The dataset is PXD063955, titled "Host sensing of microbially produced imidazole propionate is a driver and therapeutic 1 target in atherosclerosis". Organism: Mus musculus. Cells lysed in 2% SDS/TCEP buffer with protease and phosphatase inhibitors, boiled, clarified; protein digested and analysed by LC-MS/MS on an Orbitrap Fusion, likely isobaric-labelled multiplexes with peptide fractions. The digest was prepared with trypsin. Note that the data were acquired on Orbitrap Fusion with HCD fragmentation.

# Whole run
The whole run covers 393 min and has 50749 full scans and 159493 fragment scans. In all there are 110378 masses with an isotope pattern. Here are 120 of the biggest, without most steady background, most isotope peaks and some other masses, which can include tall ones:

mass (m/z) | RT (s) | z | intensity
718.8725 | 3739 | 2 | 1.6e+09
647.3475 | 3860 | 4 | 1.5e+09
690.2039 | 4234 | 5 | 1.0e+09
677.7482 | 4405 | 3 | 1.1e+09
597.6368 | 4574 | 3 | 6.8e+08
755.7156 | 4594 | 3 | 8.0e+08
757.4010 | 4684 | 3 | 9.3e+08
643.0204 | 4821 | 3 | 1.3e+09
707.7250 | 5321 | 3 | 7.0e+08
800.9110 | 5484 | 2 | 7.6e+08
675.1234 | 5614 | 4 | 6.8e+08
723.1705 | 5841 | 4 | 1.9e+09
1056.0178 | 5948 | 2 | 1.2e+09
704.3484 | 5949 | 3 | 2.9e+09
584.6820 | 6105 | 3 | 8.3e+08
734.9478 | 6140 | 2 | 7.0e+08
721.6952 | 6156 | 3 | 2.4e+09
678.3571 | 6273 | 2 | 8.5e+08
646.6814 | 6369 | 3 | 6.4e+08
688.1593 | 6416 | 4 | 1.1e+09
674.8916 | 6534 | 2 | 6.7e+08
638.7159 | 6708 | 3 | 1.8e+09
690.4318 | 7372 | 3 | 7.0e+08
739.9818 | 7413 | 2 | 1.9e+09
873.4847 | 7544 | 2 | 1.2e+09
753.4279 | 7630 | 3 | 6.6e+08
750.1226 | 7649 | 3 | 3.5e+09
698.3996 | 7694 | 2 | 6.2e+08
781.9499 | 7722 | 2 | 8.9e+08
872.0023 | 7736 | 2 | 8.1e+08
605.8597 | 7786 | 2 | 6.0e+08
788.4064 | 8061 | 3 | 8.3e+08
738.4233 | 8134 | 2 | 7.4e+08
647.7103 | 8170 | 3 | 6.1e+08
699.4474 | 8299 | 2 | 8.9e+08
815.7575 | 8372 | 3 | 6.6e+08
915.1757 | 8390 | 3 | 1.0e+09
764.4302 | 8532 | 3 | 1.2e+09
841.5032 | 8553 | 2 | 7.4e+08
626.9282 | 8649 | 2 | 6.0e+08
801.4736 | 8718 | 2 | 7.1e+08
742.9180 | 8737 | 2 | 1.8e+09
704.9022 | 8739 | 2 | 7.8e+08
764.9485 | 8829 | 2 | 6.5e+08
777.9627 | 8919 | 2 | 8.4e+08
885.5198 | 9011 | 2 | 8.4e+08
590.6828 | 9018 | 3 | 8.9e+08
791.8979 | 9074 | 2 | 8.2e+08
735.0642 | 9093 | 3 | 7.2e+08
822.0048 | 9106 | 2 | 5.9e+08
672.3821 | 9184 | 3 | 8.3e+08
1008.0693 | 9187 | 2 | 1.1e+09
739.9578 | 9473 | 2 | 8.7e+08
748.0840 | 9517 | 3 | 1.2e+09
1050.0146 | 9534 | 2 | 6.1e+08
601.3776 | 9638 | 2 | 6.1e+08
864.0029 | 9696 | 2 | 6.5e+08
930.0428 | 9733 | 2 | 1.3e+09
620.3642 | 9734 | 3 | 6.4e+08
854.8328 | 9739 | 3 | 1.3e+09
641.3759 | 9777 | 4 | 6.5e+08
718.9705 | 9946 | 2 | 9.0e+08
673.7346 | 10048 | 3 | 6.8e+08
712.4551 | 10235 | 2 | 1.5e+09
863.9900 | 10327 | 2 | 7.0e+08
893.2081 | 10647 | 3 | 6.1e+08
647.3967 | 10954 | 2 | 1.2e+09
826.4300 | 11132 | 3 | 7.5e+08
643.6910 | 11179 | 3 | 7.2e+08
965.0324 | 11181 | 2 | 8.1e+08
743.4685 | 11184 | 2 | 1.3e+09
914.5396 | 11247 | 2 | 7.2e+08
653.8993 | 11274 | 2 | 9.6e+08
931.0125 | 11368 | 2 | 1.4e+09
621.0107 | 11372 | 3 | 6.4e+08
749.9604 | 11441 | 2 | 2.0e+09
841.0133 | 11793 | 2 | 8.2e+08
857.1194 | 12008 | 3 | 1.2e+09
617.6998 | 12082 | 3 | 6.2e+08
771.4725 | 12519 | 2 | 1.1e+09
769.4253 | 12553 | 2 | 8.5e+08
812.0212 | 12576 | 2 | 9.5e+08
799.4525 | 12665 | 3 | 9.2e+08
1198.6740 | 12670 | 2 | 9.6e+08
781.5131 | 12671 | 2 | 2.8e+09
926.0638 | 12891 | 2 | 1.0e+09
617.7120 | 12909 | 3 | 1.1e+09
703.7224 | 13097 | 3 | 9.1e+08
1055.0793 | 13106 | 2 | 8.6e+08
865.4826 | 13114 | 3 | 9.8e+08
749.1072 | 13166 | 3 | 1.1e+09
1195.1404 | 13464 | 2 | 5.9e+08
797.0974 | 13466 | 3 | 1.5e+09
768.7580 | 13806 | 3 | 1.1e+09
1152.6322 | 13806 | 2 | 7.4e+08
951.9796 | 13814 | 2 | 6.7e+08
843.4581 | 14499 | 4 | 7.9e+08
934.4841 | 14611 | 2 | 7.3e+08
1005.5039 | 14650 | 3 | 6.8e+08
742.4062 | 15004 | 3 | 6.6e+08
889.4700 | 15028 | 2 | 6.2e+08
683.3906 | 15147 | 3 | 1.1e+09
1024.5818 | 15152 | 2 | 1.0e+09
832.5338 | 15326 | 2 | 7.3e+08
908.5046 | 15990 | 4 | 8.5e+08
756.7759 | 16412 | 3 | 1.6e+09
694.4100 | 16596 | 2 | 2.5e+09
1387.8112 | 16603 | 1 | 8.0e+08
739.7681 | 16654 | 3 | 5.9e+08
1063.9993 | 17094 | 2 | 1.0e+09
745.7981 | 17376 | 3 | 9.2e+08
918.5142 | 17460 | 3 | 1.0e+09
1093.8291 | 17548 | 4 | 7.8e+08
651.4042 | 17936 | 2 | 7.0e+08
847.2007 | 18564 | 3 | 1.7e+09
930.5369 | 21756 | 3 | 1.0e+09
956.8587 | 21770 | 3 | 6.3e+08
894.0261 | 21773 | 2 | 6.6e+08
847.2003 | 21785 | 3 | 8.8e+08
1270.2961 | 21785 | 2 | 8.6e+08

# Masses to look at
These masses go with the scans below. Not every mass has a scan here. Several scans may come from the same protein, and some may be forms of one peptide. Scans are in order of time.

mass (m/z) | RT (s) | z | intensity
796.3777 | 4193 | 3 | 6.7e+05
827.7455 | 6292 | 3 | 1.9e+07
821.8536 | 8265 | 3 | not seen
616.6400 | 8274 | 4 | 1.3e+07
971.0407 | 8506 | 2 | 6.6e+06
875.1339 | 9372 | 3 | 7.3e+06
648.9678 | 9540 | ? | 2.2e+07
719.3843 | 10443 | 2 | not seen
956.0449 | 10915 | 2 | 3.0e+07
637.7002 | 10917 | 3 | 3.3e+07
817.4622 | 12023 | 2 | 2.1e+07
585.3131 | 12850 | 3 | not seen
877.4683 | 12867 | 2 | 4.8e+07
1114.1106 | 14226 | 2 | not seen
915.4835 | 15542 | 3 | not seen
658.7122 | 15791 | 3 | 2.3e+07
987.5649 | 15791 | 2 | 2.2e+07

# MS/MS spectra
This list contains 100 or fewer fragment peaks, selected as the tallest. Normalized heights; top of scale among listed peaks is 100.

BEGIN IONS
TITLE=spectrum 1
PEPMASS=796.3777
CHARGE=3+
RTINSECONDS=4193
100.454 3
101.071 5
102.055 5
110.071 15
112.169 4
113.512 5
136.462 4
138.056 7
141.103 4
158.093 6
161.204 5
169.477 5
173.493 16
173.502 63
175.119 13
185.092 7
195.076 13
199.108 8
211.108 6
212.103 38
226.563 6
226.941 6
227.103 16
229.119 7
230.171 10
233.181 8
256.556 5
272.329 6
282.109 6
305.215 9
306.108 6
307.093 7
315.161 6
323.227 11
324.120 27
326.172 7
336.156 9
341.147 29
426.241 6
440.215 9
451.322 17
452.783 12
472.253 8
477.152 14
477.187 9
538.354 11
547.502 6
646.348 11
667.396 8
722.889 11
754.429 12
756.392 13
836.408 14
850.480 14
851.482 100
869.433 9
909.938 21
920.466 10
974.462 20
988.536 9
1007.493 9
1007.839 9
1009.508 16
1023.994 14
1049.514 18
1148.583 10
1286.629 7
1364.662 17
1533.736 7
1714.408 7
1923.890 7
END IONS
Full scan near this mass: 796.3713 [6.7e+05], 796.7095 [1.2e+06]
Proposed peptide: NPEVEFC[Carbamidomethyl]GYTTTHPSESK[TMTpro]
ID confidence: 0.99
From: DNA-directed RNA polymerases I and III subunit RPAC2 (Polr1d, P97304)
Assignments: 102.055 is imm. E | 110.071 is imm. H | 185.092 is int PS | 195.076 is b2-NH3 | 199.108 is int PE-CO | 211.108 is int EV-H2O | 212.103 is b2 | 227.103 is int PE | 229.119 is int EV | 305.215 is whole tag | 324.120 is b3-NH3 | 326.172 is int PEV | 341.147 is b3 | 426.241 is y5^2+ | 440.215 is b4 | 451.322 is y1 | 538.354 is y2 | 646.348 is y9^2+ | 667.396 is y3 | 754.429 is y4 | 756.392 is y11^2+ | 836.408 is y12^2+ | 851.482 is y5 | 909.938 is y13^2+ | 974.462 is y14^2+ | 988.536 is y6 | 1023.994 is y15^2+

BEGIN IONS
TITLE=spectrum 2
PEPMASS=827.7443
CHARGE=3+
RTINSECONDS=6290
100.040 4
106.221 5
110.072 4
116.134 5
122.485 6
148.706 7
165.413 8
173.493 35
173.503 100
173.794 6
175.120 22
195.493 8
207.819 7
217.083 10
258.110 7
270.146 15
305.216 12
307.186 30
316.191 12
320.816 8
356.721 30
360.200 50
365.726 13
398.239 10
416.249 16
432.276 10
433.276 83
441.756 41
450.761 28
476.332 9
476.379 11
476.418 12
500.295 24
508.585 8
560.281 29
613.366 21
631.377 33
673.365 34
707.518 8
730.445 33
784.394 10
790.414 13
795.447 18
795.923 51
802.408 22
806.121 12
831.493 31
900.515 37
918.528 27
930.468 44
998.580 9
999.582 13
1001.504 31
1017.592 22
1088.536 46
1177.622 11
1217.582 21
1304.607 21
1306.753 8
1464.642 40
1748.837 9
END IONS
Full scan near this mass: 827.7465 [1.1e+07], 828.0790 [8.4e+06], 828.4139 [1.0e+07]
Proposed peptide: [TMTpro]-QPTVTSVC[Carbamidomethyl]SESAQELAEGQR
ID confidence: 0.99
From: PDZ and LIM domain protein 5 (Pdlim5, Q8CI51)
Assignments: 175.120 is y1 | 217.083 is int SE | 258.110 is int QE | 305.216 is whole tag | 360.200 is y3 | 433.276 is b1 | 560.281 is y5 | 613.366 is b3-H2O | 631.377 is b3 | 673.365 is y6 | 730.445 is b4 | 784.394 is y7-H2O | 802.408 is y7 | 831.493 is b5 | 900.515 is b6-H2O | 918.528 is b6 | 930.468 is y8 | 999.582 is b7-H2O | 1001.504 is y9 | 1017.592 is b7 | 1088.536 is y10 | 1177.622 is b8 | 1217.582 is y11 | 1304.607 is y12 | 1464.642 is y13

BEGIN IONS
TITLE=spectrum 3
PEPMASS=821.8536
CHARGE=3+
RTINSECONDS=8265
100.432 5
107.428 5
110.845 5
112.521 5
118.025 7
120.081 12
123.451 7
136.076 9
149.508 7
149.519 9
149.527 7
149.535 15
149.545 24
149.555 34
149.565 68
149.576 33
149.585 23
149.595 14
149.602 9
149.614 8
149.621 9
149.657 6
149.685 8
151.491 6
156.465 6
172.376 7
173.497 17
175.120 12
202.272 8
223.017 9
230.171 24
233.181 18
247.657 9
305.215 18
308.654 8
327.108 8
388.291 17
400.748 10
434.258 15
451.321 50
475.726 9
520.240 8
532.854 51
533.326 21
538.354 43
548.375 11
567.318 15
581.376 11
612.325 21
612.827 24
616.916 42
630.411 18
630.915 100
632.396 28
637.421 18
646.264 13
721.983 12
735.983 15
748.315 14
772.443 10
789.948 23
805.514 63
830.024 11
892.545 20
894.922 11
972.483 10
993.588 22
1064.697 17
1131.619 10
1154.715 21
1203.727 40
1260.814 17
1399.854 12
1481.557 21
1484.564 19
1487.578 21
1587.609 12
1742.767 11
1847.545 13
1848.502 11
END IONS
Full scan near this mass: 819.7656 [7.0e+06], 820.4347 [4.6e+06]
Proposed peptide: [TMTpro]-EVVK[TMTpro]PVPITSPAVSK[TMTpro]
ID confidence: 0.99
From: PDZ and LIM domain protein 5 (Pdlim5, Q8CI51)
Assignments: 305.215 is whole tag | 434.258 is b1 | 451.321 is y1 | 532.854 is b4^2+ | 533.326 is b2 | 538.354 is y2 | 567.318 is int PITSPA | 581.376 is b5^2+ | 630.915 is b6^2+ | 632.396 is b3 | 637.421 is y3 | 735.983 is b8^2+ | 805.514 is y5 | 830.024 is b10^2+ | 892.545 is y6 | 993.588 is y7 | 1064.697 is b4 | 1203.727 is y9 | 1260.814 is b6 | 1399.854 is y11

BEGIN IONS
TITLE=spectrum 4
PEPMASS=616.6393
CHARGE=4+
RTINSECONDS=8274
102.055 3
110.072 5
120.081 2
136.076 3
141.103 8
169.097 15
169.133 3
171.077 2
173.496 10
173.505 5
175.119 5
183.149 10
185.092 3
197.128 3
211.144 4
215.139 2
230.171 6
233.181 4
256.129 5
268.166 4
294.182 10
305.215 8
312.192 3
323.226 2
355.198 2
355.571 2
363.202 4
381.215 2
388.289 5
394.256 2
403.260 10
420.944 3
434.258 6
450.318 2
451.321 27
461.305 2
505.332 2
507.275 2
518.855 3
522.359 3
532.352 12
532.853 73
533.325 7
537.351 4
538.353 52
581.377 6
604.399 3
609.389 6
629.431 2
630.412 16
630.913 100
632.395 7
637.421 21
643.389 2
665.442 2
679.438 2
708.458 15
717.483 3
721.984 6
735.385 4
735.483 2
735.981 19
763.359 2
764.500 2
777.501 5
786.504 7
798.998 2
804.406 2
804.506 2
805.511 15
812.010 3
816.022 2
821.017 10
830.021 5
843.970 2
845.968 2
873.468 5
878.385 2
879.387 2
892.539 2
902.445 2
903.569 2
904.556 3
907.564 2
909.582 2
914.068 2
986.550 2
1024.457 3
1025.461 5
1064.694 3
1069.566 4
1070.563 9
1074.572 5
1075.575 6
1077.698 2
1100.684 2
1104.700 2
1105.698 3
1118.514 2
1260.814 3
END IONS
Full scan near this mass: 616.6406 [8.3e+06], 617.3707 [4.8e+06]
The same neutral mass as scan 3, in a different charge state and at about the same time. Shared peaks include that scan's b6^2+, b8^2+, b10^2+, y1, y2, y3, y5 and y6.
Proposed peptide: [TMTpro]-EVVK[TMTpro]PVPITSPAVSK[TMTpro]
ID confidence: 0.99
From: PDZ and LIM domain protein 5 (Pdlim5, Q8CI51)
Assignments: 102.055 is imm. E | 141.103 is int PA-CO | 169.097 is int PA | 169.133 is int PV-CO | 183.149 is int PI-CO | 185.092 is int SP | 197.128 is int PV | 211.144 is int PI | 215.139 is int IT | 256.129 is int SPA | 268.166 is int PAV | 294.182 is int PVP | 305.215 is whole tag | 312.192 is int PIT | 355.198 is int SPAV | 394.256 is y5-H2O^2+ | 403.260 is y5^2+ | 434.258 is b1 | 451.321 is y1 | 505.332 is a2 | 532.853 is b4^2+ | 533.325 is b2 | 538.353 is y2 | 581.377 is b5^2+ | 604.399 is a3 | 629.431 is int VK[TMTpro]P | 630.913 is b6^2+ | 632.395 is b3 | 637.421 is y3 | 643.389 is y10-NH3^2+ | 679.438 is b7^2+ | 708.458 is y4 | 735.981 is b8^2+ | 777.501 is b9-H2O^2+ | 786.504 is b9^2+ | 805.511 is y5 | 821.017 is b10-H2O^2+ | 830.021 is b10^2+ | 892.539 is y6 | 914.068 is b12^2+ | 1064.694 is b4 | 1260.814 is b6

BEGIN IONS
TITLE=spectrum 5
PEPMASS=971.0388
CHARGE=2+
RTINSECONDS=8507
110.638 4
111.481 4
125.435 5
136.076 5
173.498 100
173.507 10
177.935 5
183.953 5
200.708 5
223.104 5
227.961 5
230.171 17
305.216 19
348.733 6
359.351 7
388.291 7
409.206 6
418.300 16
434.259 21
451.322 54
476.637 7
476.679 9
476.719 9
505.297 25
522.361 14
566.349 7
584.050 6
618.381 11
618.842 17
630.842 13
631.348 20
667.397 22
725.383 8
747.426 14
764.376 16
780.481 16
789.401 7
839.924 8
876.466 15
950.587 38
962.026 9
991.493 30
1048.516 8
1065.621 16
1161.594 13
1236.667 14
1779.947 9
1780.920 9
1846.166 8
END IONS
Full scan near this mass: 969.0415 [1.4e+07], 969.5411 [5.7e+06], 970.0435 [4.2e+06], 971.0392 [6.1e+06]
Proposed peptide: [TMTpro]-EALEEN[Deamidated]GIITDK[TMTpro]
ID confidence: 0.99
From: Lymphokine-activated killer T-cell-originated protein kinase (Pbk, Q9JJ78)
Assignments: 305.216 is whole tag | 434.259 is b1 | 451.322 is y1 | 505.297 is b2 | 566.349 is y2 | 618.381 is b3 | 667.397 is y3 | 747.426 is b4 | 780.481 is y4 | 876.466 is b5 | 950.587 is y6 | 991.493 is b6 | 1048.516 is b7 | 1065.621 is y7 | 1161.594 is b8

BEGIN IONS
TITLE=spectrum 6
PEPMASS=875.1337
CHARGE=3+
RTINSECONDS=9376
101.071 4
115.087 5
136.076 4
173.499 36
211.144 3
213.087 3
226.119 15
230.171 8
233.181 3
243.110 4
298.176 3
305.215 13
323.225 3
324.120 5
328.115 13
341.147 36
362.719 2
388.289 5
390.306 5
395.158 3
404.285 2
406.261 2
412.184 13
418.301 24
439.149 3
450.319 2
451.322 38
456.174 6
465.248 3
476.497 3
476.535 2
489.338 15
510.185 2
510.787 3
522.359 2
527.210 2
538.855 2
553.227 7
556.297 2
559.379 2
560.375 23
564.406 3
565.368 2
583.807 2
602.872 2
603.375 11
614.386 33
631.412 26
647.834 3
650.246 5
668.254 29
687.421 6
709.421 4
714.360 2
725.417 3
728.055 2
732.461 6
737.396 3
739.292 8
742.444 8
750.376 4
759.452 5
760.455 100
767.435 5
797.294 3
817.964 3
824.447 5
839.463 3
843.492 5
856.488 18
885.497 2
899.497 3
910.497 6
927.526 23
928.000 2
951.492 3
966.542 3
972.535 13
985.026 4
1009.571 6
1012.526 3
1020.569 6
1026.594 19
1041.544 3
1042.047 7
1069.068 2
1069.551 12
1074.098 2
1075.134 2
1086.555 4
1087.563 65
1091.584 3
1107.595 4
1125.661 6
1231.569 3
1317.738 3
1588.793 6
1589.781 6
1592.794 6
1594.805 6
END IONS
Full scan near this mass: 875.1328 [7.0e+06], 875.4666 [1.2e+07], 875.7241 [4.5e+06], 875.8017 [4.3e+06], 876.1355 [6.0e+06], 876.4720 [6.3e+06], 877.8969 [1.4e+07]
Proposed peptide: [TMTpro]-LAAAEPDDPQDAVVANQYK[TMTpro]
ID confidence: 0.99
From: Ubiquitin-conjugating enzyme E2 K (Ube2k, P61087)
Assignments: 101.071 is imm. Q | 136.076 is imm. Y | 213.087 is int PD | 226.119 is int PQ | 243.110 is int NQ | 305.215 is whole tag | 328.115 is int PDD | 341.147 is int DPQ | 390.306 is a1 | 412.184 is int PQDA | 418.301 is b1 | 451.322 is y1 | 456.174 is int DDPQ | 489.338 is b2 | 553.227 is int PDDPQ | 560.375 is b3 | 614.386 is y2 | 631.412 is b4 | 668.254 is int PDDPQD | 725.417 is y3-NH3 | 732.461 is a5 | 742.444 is y3 | 760.455 is b5 | 839.463 is y4-NH3 | 856.488 is y4 | 910.497 is y5-NH3 | 927.526 is y5 | 972.535 is b7 | 1009.571 is y6-NH3 | 1026.594 is y6 | 1069.551 is b8-H2O | 1087.563 is b8 | 1125.661 is y7

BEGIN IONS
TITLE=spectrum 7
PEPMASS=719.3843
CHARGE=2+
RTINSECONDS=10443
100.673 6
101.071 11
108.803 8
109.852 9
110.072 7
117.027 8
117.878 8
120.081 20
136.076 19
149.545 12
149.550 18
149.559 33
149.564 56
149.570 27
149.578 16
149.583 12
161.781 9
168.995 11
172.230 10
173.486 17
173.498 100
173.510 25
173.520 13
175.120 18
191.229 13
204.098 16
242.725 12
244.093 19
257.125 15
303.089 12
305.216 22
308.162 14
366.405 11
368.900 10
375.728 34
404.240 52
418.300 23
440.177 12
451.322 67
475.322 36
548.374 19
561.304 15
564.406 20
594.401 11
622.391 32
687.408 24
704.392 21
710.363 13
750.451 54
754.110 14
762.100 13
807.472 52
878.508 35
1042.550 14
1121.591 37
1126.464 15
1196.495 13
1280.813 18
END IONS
Proposed peptide: [TMTpro]-LGFQGAQDLAN
ID confidence: 0.99
From: NmrA-like family domain-containing protein 1 (Nmral1, Q8K2T1)
Assignments: 101.071 is imm. Q | 120.081 is imm. F | 204.098 is y2 | 257.125 is int QGA | 305.216 is whole tag | 418.300 is b1 | 475.322 is b2 | 594.401 is a3 | 622.391 is b3 | 750.451 is b4 | 807.472 is b5 | 878.508 is b6 | 1121.591 is b8

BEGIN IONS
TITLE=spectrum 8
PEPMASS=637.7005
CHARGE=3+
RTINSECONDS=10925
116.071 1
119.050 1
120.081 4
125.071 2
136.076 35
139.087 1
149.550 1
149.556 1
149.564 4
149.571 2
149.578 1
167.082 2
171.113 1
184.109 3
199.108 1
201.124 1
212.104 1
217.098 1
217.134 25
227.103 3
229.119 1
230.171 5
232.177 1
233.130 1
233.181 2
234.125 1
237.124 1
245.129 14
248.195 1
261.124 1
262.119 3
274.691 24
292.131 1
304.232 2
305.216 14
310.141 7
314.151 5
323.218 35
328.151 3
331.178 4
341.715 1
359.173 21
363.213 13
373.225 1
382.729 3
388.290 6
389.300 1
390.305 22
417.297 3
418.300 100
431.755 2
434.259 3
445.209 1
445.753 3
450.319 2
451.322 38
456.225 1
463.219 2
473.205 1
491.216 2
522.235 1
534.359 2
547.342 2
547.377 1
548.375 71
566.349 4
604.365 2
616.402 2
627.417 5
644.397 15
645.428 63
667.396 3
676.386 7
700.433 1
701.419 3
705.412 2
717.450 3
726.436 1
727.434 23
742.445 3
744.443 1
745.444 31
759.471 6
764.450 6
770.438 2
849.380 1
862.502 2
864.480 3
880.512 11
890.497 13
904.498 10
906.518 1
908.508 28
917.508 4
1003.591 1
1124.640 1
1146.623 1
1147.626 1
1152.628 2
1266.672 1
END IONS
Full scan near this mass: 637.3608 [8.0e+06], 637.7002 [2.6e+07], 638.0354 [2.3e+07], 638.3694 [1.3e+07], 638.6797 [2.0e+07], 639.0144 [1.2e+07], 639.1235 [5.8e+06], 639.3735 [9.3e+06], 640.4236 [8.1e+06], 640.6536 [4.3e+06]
Proposed peptide: [TMTpro]-IPETYPFNPPK[TMTpro]
ID confidence: 0.99
From: Ubiquitin-conjugating enzyme E2 K (Ube2k, P61087)
Assignments: 120.081 is imm. F | 136.076 is imm. Y | 184.109 is int NP-CO | 199.108 is int PE-CO | 212.104 is int NP | 217.134 is int PF-CO | 227.103 is int PE | 233.130 is int YP-CO | 234.125 is int FN-CO | 245.129 is int PF | 261.124 is int YP | 262.119 is int FN | 274.691 is y2^2+ | 305.216 is whole tag | 310.141 is int PET-H2O | 323.218 is y3^2+ | 328.151 is int PET | 359.173 is int PFN | 390.305 is a1 | 418.300 is b1 | 451.322 is y1 | 456.225 is int PFNP | 491.216 is int PETY | 522.235 is int YPFN | 548.375 is y2 | 616.402 is a3 | 627.417 is y3-H2O | 644.397 is b3 | 645.428 is y3 | 717.450 is a4 | 727.434 is b4-H2O | 742.445 is y4-NH3 | 745.444 is b4 | 759.471 is y4 | 880.512 is a5 | 890.497 is b5-H2O | 908.508 is b5 | 1003.591 is y6 | 1124.640 is a7 | 1152.628 is b7 | 1266.672 is b8

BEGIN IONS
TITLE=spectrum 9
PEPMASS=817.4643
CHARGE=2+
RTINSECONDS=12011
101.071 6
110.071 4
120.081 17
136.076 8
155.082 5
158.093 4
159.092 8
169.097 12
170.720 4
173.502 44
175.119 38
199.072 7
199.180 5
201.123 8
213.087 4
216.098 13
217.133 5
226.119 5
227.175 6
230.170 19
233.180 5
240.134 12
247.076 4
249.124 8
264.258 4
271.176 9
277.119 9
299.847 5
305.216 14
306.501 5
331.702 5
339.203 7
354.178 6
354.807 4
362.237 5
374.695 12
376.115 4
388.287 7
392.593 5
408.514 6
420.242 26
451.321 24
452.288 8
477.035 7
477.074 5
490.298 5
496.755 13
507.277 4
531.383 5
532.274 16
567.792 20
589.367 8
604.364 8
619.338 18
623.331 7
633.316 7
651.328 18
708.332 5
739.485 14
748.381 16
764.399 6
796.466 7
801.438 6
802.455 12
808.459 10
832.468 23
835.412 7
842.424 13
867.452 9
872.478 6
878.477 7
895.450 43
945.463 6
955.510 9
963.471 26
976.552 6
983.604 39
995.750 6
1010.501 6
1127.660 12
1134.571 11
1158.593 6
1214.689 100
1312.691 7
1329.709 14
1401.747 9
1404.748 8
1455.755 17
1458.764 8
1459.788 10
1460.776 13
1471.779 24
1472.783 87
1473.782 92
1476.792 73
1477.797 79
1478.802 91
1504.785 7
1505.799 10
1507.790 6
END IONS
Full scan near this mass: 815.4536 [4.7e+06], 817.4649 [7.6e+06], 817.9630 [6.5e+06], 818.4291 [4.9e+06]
Proposed peptide: [TMTpro]-DSGSPFPAAVILR
ID confidence: 0.99
From: Lymphokine-activated killer T-cell-originated protein kinase (Pbk, Q9JJ78)
Assignments: 120.081 is imm. F | 158.093 is y1-NH3 | 175.119 is y1 | 240.134 is int PAA | 271.176 is y2-NH3 | 305.216 is whole tag | 339.203 is int PAAV | 420.242 is b1 | 452.288 is int PAAVI | 507.277 is b2 | 623.331 is a4 | 633.316 is b4-H2O | 651.328 is b4 | 739.485 is y7 | 748.381 is b5 | 808.459 is p-H2O^2+ | 867.452 is a6 | 895.450 is b6 | 983.604 is y9 | 1127.660 is y11 | 1134.571 is b9 | 1214.689 is y12
Apparently also in the isolation window: [TMTpro]-GLGGPDAISWISR/2 at m/z 816.96, with 589.367 is b4 | 832.468 is y7 | 872.478 is b7 | 1158.593 is y11

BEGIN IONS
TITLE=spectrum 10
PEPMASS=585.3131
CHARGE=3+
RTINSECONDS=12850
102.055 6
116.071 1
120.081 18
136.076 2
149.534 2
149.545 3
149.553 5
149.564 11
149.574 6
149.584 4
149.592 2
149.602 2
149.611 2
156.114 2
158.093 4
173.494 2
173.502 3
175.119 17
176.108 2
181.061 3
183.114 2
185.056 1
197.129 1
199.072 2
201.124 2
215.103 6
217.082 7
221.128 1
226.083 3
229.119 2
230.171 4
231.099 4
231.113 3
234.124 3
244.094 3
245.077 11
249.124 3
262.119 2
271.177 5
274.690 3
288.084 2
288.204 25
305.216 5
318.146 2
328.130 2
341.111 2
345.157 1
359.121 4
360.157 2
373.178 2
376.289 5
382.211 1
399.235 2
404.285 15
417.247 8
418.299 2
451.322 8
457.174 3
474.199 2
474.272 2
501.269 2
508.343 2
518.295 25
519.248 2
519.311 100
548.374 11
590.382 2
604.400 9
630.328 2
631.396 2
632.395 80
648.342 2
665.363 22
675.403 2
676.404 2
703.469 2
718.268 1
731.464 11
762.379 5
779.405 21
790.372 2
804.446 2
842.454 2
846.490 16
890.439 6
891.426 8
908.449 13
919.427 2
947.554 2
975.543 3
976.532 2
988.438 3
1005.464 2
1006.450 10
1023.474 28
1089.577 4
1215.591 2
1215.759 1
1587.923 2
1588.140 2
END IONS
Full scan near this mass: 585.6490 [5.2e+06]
Proposed peptide: [TMTpro]-VDLVDENFTELR
ID confidence: 0.99
From: Ubiquitin-conjugating enzyme E2 K (Ube2k, P61087)
Assignments: 102.055 is imm. E | 120.081 is imm. F | 158.093 is y1-NH3 | 175.119 is y1 | 201.124 is int DL-CO | 215.103 is int VD | 217.082 is int DE-CO | 221.128 is int FT-CO | 226.083 is int EN-H2O | 229.119 is int DL | 231.099 is int TE | 231.113 is int FT-H2O | 234.124 is int NF-CO | 244.094 is int EN | 245.077 is int DE | 249.124 is int FT | 262.119 is int NF | 271.177 is y2-NH3 | 288.204 is y2 | 305.216 is whole tag | 341.111 is int DEN-H2O | 359.121 is int DEN | 376.289 is a1 | 399.235 is y3-H2O | 404.285 is b1 | 417.247 is y3 | 501.269 is y4-NH3 | 518.295 is y4 | 519.311 is b2 | 604.400 is a3 | 632.395 is b3 | 648.342 is y5-NH3 | 665.363 is y5 | 703.469 is a4 | 731.464 is b4 | 762.379 is y6-NH3 | 779.405 is y6 | 846.490 is b5 | 890.439 is y7-H2O | 891.426 is y7-NH3 | 908.449 is y7 | 1005.464 is y8-H2O | 1006.450 is y8-NH3 | 1023.474 is y8 | 1089.577 is b7

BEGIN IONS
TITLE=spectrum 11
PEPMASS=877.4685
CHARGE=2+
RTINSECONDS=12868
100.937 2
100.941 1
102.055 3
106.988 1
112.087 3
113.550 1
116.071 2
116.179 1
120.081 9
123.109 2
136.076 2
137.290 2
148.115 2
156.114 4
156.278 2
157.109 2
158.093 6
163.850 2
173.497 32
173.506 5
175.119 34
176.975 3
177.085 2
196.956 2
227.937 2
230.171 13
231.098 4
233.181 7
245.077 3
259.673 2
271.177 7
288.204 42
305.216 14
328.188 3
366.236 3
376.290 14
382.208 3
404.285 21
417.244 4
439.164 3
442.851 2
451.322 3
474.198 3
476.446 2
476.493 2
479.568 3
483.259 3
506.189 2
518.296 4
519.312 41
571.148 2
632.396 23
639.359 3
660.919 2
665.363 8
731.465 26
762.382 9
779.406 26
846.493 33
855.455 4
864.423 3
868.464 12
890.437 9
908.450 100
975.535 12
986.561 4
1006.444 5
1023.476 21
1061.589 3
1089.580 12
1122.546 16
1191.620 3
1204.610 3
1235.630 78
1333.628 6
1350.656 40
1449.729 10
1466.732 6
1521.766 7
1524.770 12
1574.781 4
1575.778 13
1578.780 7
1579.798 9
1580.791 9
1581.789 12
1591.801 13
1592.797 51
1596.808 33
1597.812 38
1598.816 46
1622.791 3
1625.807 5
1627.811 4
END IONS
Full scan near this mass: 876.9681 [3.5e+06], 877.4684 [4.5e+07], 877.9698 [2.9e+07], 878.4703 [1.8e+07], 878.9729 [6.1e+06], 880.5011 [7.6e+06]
The same neutral mass as scan 10, in a different charge state and at about the same time. The peaks in common include that scan's y1, y2, y3, y4, y5, y6, y7 and y8.
Proposed peptide: [TMTpro]-VDLVDENFTELR
ID confidence: 0.99
From: Ubiquitin-conjugating enzyme E2 K (Ube2k, P61087)
Assignments: 102.055 is imm. E | 112.087 is imm. R-NH3 | 120.081 is imm. F | 157.109 is y1-H2O | 158.093 is y1-NH3 | 175.119 is y1 | 231.098 is int TE | 245.077 is int DE | 271.177 is y2-NH3 | 288.204 is y2 | 305.216 is whole tag | 328.188 is int DLV | 376.290 is a1 | 404.285 is b1 | 417.244 is y3 | 506.189 is int DENF | 518.296 is y4 | 519.312 is b2 | 632.396 is b3 | 665.363 is y5 | 731.465 is b4 | 762.382 is y6-NH3 | 779.406 is y6 | 846.493 is b5 | 868.464 is p-H2O^2+ | 890.437 is y7-H2O | 908.450 is y7 | 975.535 is b6 | 1006.444 is y8-NH3 | 1023.476 is y8 | 1061.589 is a7 | 1089.580 is b7 | 1122.546 is y9 | 1235.630 is y10 | 1333.628 is y11-NH3 | 1350.656 is y11 | 1466.732 is b10

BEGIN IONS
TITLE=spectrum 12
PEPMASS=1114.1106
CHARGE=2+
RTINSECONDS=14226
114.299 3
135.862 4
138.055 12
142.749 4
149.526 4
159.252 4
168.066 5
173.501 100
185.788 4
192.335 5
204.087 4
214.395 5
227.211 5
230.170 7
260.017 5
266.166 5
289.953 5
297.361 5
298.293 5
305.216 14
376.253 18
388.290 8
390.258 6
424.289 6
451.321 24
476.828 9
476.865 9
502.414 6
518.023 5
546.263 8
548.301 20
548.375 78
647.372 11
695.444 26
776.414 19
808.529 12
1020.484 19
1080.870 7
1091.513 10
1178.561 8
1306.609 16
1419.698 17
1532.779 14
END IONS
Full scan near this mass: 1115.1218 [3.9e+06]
Proposed peptide: [TMTpro]-AGDVEEDASQLIFPK[TMTpro]
ID confidence: 0.99
From: DNA-directed RNA polymerase II subunit RPB4 (Polr2d, Q9D7M8)
Assignments: 305.216 is whole tag | 376.253 is b1 | 451.321 is y1 | 548.301 is b3 | 548.375 is y2 | 647.372 is b4 | 695.444 is y3 | 776.414 is b5 | 808.529 is y4 | 1020.484 is b7 | 1091.513 is b8 | 1178.561 is b9 | 1306.609 is b10 | 1419.698 is b11 | 1532.779 is b12

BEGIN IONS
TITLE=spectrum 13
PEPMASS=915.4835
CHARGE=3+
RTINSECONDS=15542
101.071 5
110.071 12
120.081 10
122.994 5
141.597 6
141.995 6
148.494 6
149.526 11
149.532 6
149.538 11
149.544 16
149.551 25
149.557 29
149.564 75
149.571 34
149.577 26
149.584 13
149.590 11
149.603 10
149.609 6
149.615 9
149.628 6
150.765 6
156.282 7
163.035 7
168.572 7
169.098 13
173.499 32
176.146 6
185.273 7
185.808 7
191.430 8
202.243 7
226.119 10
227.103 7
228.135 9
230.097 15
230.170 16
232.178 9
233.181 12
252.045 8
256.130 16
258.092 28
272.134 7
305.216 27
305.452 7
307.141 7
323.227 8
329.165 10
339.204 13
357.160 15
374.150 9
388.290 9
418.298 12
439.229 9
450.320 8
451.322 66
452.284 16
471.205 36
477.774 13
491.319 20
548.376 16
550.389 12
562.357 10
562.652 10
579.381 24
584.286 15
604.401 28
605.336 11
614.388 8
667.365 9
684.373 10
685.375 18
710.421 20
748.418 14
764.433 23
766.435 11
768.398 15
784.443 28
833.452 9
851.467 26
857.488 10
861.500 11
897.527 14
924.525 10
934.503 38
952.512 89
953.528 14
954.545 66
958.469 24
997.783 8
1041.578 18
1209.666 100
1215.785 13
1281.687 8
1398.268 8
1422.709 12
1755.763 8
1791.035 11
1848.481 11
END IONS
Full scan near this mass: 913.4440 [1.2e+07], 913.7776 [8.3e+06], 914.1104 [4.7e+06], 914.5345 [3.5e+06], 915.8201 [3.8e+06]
Proposed peptide: [TMTpro]-SVLC[Carbamidomethyl]STPC[Carbamidomethyl]VNIPASPFMQK[TMTpro]
ID confidence: 0.99
From: Lymphokine-activated killer T-cell-originated protein kinase (Pbk, Q9JJ78)
Assignments: 101.071 is imm. Q | 120.081 is imm. F | 256.130 is int PAS | 305.216 is whole tag | 357.160 is int PC[Carbamidomethyl]V | 374.150 is int C[Carbamidomethyl]VN | 451.322 is y1 | 471.205 is int PC[Carbamidomethyl]VN | 477.774 is y5^2+ | 491.319 is b2 | 562.357 is y2-NH3 | 579.381 is y2 | 584.286 is int PC[Carbamidomethyl]VNI | 604.401 is b3 | 605.336 is y8^2+ | 710.421 is y3 | 764.433 is b4 | 833.452 is b5-H2O | 851.467 is b5 | 857.488 is y4 | 934.503 is b6-H2O | 952.512 is b6 | 954.545 is y5 | 1041.578 is y6 | 1209.666 is y8 | 1422.709 is b10

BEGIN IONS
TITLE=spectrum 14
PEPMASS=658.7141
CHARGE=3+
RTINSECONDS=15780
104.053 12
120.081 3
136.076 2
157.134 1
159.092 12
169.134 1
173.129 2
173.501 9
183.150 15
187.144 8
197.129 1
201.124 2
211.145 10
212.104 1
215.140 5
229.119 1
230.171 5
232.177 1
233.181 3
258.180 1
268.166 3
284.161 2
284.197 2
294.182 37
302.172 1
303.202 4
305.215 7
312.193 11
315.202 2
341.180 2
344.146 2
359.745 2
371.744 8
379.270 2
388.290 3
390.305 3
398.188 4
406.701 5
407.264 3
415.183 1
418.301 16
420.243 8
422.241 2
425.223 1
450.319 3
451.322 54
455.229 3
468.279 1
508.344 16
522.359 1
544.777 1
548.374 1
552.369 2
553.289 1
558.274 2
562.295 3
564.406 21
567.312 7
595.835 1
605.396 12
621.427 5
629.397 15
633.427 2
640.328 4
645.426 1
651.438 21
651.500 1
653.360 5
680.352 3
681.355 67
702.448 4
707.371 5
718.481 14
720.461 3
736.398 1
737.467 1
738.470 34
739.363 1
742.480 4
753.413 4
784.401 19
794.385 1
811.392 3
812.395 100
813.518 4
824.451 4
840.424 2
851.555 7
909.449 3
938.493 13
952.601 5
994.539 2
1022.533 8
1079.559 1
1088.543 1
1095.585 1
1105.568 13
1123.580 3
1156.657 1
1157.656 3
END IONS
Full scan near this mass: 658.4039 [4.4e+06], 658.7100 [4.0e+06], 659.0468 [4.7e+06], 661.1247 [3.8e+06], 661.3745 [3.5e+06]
Proposed peptide: [TMTpro]-DFNMPLTISSLK[TMTpro]
ID confidence: 0.99
From: PDZ and LIM domain protein 5 (Pdlim5, Q8CI51)
Assignments: 104.053 is imm. M | 120.081 is imm. F | 173.129 is int IS-CO | 183.150 is int PL-CO | 187.144 is int LT-CO | 197.129 is int LT-H2O | 201.124 is int IS | 211.145 is int PL | 215.140 is int LT | 284.161 is int TIS-H2O | 294.182 is int PLT-H2O | 302.172 is int TIS | 305.215 is whole tag | 312.193 is int PLT | 420.243 is b1 | 451.322 is y1 | 564.406 is y2 | 567.312 is b2 | 633.427 is y3-H2O | 651.438 is y3 | 653.360 is a3 | 681.355 is b3 | 720.461 is y4-H2O | 738.470 is y4 | 784.401 is a4 | 794.385 is b4-H2O | 812.395 is b4 | 851.555 is y5 | 909.449 is b5 | 952.601 is y6 | 994.539 is a6 | 1022.533 is b6 | 1095.585 is a7 | 1105.568 is b7-H2O | 1123.580 is b7

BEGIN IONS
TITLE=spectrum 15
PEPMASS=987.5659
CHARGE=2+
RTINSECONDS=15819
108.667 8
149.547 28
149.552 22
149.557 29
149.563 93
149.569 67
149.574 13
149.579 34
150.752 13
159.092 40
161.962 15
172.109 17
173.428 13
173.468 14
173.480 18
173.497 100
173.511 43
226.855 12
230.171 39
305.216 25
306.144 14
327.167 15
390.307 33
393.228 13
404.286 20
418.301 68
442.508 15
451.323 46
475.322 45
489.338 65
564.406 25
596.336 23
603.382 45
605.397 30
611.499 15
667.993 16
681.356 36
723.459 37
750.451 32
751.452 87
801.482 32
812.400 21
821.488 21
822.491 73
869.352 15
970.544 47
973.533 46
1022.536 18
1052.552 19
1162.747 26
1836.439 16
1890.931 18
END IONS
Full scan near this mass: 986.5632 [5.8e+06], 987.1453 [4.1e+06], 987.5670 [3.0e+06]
The same neutral mass as scan 14, at another charge. The peaks in common include that scan's b3, b4, b6, y1 and y2.
Proposed peptide: [TMTpro]-DFNMPLTISSLK[TMTpro]
ID confidence: 0.90
From: PDZ and LIM domain protein 5 (Pdlim5, Q8CI51)
Assignments: 305.216 is whole tag | 451.323 is y1 | 564.406 is y2 | 681.356 is b3 | 812.400 is b4 | 1022.536 is b6 | 1162.747 is y8

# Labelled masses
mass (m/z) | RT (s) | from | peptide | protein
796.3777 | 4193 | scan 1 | NPEVEFC[Carbamidomethyl]GYTTTHPSESK[TMTpro] | Polr1d
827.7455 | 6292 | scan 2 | [TMTpro]-QPTVTSVC[Carbamidomethyl]SESAQELAEGQR | Pdlim5
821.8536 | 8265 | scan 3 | [TMTpro]-EVVK[TMTpro]PVPITSPAVSK[TMTpro] | Pdlim5
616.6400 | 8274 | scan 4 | [TMTpro]-EVVK[TMTpro]PVPITSPAVSK[TMTpro] | Pdlim5
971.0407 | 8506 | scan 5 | [TMTpro]-EALEEN[Deamidated]GIITDK[TMTpro] | Pbk
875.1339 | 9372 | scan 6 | [TMTpro]-LAAAEPDDPQDAVVANQYK[TMTpro] | Ube2k
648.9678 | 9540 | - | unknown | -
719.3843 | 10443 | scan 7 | [TMTpro]-LGFQGAQDLAN | Nmral1
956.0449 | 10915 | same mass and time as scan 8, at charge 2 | [TMTpro]-IPETYPFNPPK[TMTpro] | Ube2k
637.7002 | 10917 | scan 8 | [TMTpro]-IPETYPFNPPK[TMTpro] | Ube2k
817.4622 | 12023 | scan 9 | [TMTpro]-DSGSPFPAAVILR | Pbk
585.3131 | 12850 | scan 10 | [TMTpro]-VDLVDENFTELR | Ube2k
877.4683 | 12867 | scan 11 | [TMTpro]-VDLVDENFTELR | Ube2k
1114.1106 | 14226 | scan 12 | [TMTpro]-AGDVEEDASQLIFPK[TMTpro] | Polr2d
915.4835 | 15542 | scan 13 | [TMTpro]-SVLC[Carbamidomethyl]STPC[Carbamidomethyl]VNIPASPFMQK[TMTpro] | Pbk
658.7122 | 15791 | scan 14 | [TMTpro]-DFNMPLTISSLK[TMTpro] | Pdlim5
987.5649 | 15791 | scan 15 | [TMTpro]-DFNMPLTISSLK[TMTpro] | Pdlim5

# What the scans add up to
- Scans 2, 3, 4, 14 and 15: 3 peptides of PDZ and LIM domain protein 5 (Pdlim5, Q8CI51). These scans cover residues 23-34, 102-116 and 206-225 of its 591 residues.
- Scans 5, 9 and 13: 3 peptides of Lymphokine-activated killer T-cell-originated protein kinase (Pbk, Q9JJ78). These scans cover residues 18-36, 132-144 and 215-226 of its 330 residues.
- Scans 6, 8, 10 and 11: 3 peptides of Ubiquitin-conjugating enzyme E2 K (Ube2k, P61087). These scans cover residues 29-40, 62-72 and 117-135 of its 200 residues.